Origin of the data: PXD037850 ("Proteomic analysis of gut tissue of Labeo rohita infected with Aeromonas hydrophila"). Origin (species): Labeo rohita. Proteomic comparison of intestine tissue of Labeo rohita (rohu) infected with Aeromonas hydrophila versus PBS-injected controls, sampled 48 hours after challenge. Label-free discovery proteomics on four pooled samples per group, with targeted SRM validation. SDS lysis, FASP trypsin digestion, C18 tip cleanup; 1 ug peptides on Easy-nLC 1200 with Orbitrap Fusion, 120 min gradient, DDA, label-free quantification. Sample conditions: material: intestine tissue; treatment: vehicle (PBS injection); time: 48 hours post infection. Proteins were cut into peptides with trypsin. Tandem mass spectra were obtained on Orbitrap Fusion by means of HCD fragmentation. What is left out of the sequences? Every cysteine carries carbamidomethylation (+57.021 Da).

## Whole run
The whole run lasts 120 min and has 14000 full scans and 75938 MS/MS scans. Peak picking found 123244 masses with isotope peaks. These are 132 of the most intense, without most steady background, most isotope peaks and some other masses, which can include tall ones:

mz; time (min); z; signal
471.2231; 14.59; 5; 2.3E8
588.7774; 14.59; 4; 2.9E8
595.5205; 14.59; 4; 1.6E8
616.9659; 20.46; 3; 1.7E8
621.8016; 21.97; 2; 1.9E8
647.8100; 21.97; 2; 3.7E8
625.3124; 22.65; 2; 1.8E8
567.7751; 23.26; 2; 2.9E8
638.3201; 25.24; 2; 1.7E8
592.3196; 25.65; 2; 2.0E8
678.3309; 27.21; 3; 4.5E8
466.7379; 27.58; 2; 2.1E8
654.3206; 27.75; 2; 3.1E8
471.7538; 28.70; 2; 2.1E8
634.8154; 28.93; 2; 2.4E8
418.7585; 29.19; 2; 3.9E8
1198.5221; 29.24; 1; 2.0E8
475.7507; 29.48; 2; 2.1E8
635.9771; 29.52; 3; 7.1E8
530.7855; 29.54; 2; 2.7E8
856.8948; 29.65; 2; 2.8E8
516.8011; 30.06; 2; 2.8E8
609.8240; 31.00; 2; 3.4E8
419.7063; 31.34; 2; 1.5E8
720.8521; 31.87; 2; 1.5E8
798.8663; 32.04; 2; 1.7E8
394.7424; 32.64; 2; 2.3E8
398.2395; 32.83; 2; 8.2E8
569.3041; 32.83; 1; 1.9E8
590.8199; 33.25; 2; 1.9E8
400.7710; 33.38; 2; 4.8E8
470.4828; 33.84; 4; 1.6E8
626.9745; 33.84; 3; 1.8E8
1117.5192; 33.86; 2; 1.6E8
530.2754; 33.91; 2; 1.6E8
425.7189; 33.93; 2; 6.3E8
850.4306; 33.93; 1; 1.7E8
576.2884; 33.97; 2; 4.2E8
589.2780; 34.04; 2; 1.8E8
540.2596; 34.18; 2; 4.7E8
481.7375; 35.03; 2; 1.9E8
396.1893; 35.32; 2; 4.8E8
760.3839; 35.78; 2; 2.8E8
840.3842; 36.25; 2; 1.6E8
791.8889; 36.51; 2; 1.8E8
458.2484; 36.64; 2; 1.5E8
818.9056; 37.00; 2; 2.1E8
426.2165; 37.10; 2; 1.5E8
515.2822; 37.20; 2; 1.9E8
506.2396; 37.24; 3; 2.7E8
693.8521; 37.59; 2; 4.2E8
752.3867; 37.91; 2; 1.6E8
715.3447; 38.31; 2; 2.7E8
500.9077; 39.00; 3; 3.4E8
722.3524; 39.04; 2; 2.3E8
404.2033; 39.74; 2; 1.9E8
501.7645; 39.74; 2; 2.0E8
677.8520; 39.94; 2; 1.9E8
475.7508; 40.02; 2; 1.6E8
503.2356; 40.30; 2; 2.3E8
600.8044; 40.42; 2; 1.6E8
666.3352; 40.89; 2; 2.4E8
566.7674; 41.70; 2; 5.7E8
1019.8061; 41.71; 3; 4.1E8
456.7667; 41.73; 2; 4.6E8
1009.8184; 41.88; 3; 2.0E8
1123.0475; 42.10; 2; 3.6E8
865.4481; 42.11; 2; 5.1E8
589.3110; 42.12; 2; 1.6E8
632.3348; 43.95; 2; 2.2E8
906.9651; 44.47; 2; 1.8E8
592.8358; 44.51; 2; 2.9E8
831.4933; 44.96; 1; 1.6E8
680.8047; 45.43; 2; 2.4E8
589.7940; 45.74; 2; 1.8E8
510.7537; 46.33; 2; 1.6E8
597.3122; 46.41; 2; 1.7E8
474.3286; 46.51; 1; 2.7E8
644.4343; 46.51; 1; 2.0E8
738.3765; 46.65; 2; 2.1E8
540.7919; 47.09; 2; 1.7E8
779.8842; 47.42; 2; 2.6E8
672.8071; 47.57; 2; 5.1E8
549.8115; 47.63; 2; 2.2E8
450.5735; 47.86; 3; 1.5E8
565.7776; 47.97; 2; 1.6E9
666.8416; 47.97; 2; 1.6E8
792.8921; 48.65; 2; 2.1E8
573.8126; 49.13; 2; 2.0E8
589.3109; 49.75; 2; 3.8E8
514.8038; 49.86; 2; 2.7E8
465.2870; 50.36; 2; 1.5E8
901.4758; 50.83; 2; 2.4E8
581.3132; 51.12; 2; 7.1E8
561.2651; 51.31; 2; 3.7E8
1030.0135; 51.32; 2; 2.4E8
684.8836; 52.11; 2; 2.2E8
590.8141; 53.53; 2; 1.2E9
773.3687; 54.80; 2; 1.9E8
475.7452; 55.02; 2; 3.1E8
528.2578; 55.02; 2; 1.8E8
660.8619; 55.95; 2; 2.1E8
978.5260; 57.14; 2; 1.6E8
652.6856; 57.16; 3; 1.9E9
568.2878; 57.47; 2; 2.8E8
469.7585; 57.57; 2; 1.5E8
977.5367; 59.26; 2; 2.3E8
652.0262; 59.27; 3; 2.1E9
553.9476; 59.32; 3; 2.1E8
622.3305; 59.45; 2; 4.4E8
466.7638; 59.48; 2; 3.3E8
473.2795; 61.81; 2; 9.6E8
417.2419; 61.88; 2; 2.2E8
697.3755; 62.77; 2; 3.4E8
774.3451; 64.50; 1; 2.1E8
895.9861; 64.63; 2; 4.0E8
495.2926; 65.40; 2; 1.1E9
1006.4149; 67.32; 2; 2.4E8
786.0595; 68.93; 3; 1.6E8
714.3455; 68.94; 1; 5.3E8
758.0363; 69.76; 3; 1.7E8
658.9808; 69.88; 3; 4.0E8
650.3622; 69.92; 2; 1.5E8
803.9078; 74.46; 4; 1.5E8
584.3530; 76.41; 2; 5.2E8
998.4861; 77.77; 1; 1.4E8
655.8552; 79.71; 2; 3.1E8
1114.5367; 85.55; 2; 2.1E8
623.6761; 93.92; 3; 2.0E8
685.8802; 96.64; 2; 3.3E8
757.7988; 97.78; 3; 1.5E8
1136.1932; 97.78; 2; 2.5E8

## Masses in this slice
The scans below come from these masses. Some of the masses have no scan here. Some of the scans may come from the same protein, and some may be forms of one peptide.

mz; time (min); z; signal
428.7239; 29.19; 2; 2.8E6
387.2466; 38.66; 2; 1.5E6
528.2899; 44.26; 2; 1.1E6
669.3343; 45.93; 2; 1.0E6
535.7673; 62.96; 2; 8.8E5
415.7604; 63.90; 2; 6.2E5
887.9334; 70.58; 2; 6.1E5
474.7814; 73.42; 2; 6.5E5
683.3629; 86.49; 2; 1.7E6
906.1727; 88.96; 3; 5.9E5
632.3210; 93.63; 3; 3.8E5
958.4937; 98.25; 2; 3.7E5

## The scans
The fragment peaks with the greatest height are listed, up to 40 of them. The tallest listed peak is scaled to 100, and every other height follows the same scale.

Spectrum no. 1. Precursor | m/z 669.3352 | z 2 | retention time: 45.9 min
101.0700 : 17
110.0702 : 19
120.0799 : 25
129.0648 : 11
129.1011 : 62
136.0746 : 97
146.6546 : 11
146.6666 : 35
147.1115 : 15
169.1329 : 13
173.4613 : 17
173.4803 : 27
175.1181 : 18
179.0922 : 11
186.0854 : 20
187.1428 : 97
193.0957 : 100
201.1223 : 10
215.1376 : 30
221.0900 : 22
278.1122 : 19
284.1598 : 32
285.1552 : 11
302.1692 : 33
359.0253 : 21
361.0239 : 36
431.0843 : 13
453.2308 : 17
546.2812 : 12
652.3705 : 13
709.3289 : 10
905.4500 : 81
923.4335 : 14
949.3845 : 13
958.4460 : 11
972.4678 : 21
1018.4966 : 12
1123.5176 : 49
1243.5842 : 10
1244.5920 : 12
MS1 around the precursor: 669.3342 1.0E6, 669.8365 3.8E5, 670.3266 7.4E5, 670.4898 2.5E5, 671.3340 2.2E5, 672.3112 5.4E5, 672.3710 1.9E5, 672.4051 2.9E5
Peak assignments: 147.1115 = y1, 709.3289 = y7, 905.4500 = y9, 453.2308 = y9++, 1123.5176 = y11, 215.1376 = b2, 302.1692 = b3, 129.1011 = y1-H2O, 284.1598 = b3-H2O, 187.1428 = a2
Call: TISMPVDSATTSK (prob. 90%)
Source protein: Unconventional myosin-VIIa (H4Q32_012100, A0ABQ8ML42)

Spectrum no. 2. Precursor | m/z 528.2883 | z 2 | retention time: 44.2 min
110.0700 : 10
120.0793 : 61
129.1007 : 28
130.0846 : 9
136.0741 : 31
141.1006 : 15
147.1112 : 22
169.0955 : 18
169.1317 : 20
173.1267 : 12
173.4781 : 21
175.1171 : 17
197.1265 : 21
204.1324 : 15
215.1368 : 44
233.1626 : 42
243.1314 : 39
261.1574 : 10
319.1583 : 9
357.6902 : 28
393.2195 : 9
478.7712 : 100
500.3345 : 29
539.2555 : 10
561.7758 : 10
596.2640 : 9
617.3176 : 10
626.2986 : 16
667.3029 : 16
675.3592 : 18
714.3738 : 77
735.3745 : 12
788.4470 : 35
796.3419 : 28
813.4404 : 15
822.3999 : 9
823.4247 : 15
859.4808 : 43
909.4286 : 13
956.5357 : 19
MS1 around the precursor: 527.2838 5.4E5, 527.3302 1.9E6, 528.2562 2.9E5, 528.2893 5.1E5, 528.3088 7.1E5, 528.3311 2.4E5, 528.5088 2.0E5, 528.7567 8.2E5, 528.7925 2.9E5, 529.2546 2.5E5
Peak assignments: 147.1112 = y1, 617.3176 = y5, 714.3738 = y6, 357.6902 = y6++, 813.4404 = y7, 243.1314 = b2, 129.1007 = y1-H2O, 130.0846 = y1-NH3, 215.1368 = a2
Call: ELVPNDQLK (prob. 70%)
Source protein: Unconventional myosin-VIIa (H4Q32_012100, A0ABQ8ML42), if the peptide is right
Another precursor seems to contribute: FSSPVNYSR (2+), giving 175.1171 = y1, 539.2555 = y4, 735.3745 = y6, 822.3999 = y7, 909.4286 = y8

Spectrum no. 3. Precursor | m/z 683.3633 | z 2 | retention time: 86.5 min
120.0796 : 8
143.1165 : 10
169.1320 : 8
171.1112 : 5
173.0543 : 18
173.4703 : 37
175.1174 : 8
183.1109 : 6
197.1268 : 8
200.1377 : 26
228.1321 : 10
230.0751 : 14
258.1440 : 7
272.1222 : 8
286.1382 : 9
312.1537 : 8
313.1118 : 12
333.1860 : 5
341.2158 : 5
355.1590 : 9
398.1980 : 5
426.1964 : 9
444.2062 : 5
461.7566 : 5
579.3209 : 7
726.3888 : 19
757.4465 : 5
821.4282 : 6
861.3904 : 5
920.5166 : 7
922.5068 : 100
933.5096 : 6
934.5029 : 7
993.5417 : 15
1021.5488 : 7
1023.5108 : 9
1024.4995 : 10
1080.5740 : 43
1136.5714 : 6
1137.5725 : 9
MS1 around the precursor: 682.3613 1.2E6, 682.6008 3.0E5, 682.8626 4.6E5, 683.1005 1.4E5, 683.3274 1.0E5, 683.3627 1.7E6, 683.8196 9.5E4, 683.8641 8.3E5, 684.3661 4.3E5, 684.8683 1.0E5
Peak assignments: 175.1174 = y1, 333.1860 = y3, 579.3209 = y5, 726.3888 = y6, 922.5068 = y8, 461.7566 = y8++, 993.5417 = y9, 1080.5740 = y10, 173.0543 = b2, 286.1382 = b3, 444.2062 = b5, 355.1590 = b4-H2O, 426.1964 = b5-H2O, 258.1440 = a3, 143.1165 = internal GI-CO, 169.1320 = internal PV-CO, 171.1112 = internal GI, 197.1268 = internal PV, 120.0796 = Imm-F
Call: DGISAPVFFVASR (prob. 99%)
Source protein: 5-oxoprolinase (H4Q32_016749, A0ABQ8M6X3)

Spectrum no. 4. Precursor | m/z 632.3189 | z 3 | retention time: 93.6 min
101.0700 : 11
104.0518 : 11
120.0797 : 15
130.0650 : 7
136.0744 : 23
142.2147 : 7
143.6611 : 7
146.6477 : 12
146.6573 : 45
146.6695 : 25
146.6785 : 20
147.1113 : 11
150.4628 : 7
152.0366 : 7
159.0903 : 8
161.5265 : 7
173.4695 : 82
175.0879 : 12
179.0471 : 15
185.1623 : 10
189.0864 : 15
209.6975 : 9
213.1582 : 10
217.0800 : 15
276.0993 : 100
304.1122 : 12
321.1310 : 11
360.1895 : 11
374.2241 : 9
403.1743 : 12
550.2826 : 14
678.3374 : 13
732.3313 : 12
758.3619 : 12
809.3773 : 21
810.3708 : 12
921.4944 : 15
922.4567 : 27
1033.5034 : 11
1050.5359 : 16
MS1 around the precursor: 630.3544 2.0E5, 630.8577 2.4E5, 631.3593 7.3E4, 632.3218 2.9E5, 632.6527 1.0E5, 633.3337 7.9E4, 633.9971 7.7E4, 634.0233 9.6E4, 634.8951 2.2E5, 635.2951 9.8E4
Peak assignments: 147.1113 = y1, 550.2826 = y5, 678.3374 = y6, 809.3773 = y7, 922.4567 = y8, 217.0800 = b2, 732.3313 = b7, 1033.5034 = y9-NH3, 189.0864 = a2, 304.1122 = internal STD, 101.0700 = Imm-Q, 104.0518 = Imm-M
Call: DTLSTDVIQLMQTSTNK (prob. 99%)
Source protein: Unconventional myosin-VIIa (H4Q32_012100, A0ABQ8ML42)

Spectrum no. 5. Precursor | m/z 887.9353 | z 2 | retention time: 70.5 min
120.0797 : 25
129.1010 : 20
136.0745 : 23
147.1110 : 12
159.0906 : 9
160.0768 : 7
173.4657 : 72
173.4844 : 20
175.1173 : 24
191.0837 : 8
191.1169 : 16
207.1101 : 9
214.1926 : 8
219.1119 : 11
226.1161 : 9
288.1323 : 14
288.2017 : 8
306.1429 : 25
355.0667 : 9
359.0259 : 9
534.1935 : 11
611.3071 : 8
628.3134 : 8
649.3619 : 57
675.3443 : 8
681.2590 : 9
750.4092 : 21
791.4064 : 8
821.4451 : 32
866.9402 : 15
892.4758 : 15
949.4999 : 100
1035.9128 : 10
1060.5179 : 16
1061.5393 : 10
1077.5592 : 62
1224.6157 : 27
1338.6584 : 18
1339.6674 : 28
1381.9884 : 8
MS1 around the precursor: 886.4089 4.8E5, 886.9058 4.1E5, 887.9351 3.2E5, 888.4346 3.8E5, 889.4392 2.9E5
Peak assignments: 175.1173 = y1, 288.2017 = y2, 649.3619 = y5, 750.4092 = y6, 821.4451 = y7, 892.4758 = y8, 949.4999 = y9, 1077.5592 = y10, 1224.6157 = y11, 1338.6584 = y12, 219.1119 = b2, 306.1429 = b3, 1060.5179 = y10-NH3, 288.1323 = b3-H2O, 534.1935 = b5-NH3, 681.2590 = b6-NH3, 191.1169 = a2, 120.0797 = Imm-F, 136.0745 = Imm-Y, 1339.6674 = y12 M+1
Call: FASMNFQGAATPTYIR (prob. 99%)
Source protein: Unconventional myosin-VIIa (H4Q32_012100, A0ABQ8ML42)

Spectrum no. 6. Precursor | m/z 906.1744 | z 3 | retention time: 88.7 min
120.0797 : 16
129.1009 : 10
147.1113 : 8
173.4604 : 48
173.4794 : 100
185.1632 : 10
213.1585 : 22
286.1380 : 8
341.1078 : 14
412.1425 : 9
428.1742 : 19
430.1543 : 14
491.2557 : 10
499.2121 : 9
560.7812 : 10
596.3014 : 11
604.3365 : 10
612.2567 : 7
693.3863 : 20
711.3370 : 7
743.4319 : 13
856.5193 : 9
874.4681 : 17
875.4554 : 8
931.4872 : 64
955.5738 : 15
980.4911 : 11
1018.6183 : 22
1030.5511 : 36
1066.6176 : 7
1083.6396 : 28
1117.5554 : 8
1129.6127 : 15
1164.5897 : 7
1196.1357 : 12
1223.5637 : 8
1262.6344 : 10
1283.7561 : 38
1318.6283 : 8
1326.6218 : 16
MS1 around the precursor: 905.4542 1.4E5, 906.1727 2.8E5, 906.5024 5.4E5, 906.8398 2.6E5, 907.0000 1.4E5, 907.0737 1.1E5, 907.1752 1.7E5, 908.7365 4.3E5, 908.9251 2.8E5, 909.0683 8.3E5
Peak assignments: 491.2557 = y4, 604.3365 = y5, 874.4681 = y8, 931.4872 = y9, 1030.5511 = y10, 1129.6127 = y11, 1196.1357 = y24++, 213.1585 = b2, 1018.6183 = b10, 185.1632 = a2, 428.1742 = internal PSQD, 499.2121 = internal PSQDA
Call: VIIPPGSILQPSQDAAVVGGNVLTSQR (prob. 90%)
Source protein: 5-oxoprolinase (H4Q32_016749, A0ABQ8M6X3)
Another precursor seems to contribute: ENDAVTVQVLNQLIQK (2+), giving 147.1113 = y1, 430.1543 = b4, 743.4319 = y6, 856.5193 = y7, 1083.6396 = y9, 1283.7561 = y11

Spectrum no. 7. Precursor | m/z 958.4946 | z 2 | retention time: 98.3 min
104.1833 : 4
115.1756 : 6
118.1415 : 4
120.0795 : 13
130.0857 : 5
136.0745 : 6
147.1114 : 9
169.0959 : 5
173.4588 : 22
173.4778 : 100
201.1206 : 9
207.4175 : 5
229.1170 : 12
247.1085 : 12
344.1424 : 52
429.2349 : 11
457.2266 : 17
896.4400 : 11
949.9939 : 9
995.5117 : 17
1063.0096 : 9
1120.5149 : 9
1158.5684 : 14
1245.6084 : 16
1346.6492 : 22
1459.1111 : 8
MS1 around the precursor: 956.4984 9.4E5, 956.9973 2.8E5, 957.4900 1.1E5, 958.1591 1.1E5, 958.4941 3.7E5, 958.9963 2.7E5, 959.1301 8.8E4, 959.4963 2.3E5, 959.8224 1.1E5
Peak assignments: 147.1114 = y1, 896.4400 = y7, 995.5117 = y8, 1158.5684 = y9, 1245.6084 = y10, 1346.6492 = y11, 229.1170 = b2, 344.1424 = b3, 457.2266 = b4, 130.0857 = y1-NH3, 201.1206 = a2, 136.0745 = Imm-Y
Call: IDDLLTSYVNMYLVEK (prob. 99%)
Source protein: Unconventional myosin-VIIa (H4Q32_012100, A0ABQ8ML42)

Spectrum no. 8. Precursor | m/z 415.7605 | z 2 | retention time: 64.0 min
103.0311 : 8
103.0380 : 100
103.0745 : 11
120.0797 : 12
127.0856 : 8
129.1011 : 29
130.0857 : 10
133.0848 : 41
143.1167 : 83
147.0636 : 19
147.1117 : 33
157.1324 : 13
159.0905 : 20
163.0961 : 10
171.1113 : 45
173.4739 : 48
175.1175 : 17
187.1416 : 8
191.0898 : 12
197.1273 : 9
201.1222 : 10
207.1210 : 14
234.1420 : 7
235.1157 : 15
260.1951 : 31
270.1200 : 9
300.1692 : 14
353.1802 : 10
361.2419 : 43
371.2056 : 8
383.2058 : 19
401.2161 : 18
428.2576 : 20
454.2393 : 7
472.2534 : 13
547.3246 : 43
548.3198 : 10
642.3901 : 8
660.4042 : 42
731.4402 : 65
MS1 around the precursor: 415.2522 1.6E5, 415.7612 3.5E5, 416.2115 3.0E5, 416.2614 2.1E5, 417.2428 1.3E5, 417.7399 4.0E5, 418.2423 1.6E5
Peak assignments: 147.1117 = y1, 260.1951 = y2, 361.2419 = y3, 547.3246 = y4, 660.4042 = y5, 731.4402 = y6, 171.1113 = b2, 129.1011 = y1-H2O, 130.0857 = y1-NH3, 642.3901 = y5-H2O, 143.1167 = a2, 300.1692 = internal LW, 371.2056 = internal ALW, 383.2058 = internal LWT-H2O, 401.2161 = internal LWT, 472.2534 = internal ALWT, 159.0905 = Imm-W
Call: VALWTLK (prob. 99%)
Source protein: Unconventional myosin-VIIa (H4Q32_012100, A0ABQ8ML42)

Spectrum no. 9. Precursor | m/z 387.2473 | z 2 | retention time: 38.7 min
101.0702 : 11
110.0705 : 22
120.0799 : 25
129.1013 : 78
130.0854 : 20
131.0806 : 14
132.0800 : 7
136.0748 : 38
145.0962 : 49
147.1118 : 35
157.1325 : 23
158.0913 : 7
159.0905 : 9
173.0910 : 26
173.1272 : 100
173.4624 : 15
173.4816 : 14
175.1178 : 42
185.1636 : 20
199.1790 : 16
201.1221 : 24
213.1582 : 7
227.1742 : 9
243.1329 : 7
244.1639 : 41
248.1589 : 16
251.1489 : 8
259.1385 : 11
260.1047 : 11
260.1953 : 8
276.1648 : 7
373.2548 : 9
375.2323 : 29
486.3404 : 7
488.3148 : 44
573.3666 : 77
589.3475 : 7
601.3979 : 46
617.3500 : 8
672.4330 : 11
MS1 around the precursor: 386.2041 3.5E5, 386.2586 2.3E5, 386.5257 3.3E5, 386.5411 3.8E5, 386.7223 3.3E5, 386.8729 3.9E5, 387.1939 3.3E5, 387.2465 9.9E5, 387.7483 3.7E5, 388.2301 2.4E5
Peak assignments: 175.1178 = y1, 276.1648 = y2, 375.2323 = y3, 488.3148 = y4, 601.3979 = y5, 672.4330 = y6, 173.0910 = b2, 158.0913 = y1-NH3, 259.1385 = y2-NH3, 145.0962 = a2
Call: TALLVTR (prob. 98%)
Source protein: 5-oxoprolinase (H4Q32_016749, A0ABQ8M6X3)

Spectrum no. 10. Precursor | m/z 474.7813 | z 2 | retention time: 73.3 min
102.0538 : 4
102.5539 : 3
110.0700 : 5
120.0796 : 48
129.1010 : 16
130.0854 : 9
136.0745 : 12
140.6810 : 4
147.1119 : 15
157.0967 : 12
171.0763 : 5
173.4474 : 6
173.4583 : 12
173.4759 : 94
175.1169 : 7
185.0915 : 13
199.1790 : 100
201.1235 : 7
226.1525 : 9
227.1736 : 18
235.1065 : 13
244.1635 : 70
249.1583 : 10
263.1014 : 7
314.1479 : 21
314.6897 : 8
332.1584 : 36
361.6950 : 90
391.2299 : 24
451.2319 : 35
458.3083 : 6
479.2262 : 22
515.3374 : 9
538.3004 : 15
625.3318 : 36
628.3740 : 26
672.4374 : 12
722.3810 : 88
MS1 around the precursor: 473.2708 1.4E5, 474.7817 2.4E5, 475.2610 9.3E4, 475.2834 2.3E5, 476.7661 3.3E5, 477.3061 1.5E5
Peak assignments: 147.1119 = y1, 244.1635 = y2, 391.2299 = y3, 538.3004 = y4, 625.3318 = y5, 722.3810 = y6, 361.6950 = y6++, 227.1736 = b2, 129.1010 = y1-H2O, 130.0854 = y1-NH3, 226.1525 = y2-H2O, 199.1790 = a2, 157.0967 = internal PS-CO, 185.0915 = internal PS, 235.1065 = internal SF, 314.1479 = internal PSF-H2O, 332.1584 = internal PSF, 479.2262 = internal PSFF, 120.0796 = Imm-F
Call: LLPSFFPK (prob. 99%)
Source protein: 5-oxoprolinase (H4Q32_016749, A0ABQ8M6X3)

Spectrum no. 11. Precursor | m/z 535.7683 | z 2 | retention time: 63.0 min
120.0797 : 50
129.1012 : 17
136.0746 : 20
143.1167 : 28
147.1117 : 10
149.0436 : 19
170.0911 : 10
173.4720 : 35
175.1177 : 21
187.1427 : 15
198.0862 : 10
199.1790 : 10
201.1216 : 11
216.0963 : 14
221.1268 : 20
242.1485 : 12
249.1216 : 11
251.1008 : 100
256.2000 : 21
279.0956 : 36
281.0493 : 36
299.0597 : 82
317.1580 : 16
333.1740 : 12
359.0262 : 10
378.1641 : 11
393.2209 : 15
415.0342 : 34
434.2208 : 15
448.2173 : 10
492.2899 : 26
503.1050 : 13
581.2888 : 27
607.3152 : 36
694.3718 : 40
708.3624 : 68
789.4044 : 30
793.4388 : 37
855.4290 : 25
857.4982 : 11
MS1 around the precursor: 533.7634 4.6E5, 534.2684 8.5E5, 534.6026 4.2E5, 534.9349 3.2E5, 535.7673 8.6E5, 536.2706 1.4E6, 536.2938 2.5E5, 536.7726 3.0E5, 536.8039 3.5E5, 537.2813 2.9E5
Peak assignments: 175.1177 = y1, 393.2209 = y3, 492.2899 = y4, 607.3152 = y5, 708.3624 = y6, 855.4290 = y7, 216.0963 = b3, 198.0862 = b3-H2O, 120.0797 = Imm-F
Call: GGTFTDVFAR (prob. 99%)
Source protein: 5-oxoprolinase (H4Q32_016749, A0ABQ8M6X3)

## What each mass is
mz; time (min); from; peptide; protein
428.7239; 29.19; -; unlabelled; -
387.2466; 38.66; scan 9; TALLVTR; 5-oxoprolinase (A0ABQ8M6X3)
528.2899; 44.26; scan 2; ELVPNDQLK (uncertain); Unconventional myosin-VIIa (A0ABQ8ML42), if the peptide is right
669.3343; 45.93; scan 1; TISMPVDSATTSK; Unconventional myosin-VIIa (A0ABQ8ML42)
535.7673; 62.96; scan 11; GGTFTDVFAR; 5-oxoprolinase (A0ABQ8M6X3)
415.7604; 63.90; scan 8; VALWTLK; Unconventional myosin-VIIa (A0ABQ8ML42)
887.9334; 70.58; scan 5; FASMNFQGAATPTYIR; Unconventional myosin-VIIa (A0ABQ8ML42)
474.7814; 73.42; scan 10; LLPSFFPK; 5-oxoprolinase (A0ABQ8M6X3)
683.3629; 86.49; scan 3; DGISAPVFFVASR; 5-oxoprolinase (A0ABQ8M6X3)
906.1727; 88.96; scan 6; VIIPPGSILQPSQDAAVVGGNVLTSQR; 5-oxoprolinase (A0ABQ8M6X3)
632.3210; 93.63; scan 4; DTLSTDVIQLMQTSTNK; Unconventional myosin-VIIa (A0ABQ8ML42)
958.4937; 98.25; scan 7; IDDLLTSYVNMYLVEK; Unconventional myosin-VIIa (A0ABQ8ML42)

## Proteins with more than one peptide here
- Scans 1, 4, 5, 7 and 8: 5 peptides of Unconventional myosin-VIIa (H4Q32_012100, A0ABQ8ML42). These scans cover residues 532-548, 950-965, 1279-1291, 1655-1661 and 1986-2001 of its 2010 residues. Scan 2 may belong here too.
- Scans 3, 6, 9, 10 and 11: 5 peptides of 5-oxoprolinase (H4Q32_016749, A0ABQ8M6X3). These scans cover residues 15-24, 96-102, 406-413, 853-865 and 1071-1097 of its 1291 residues.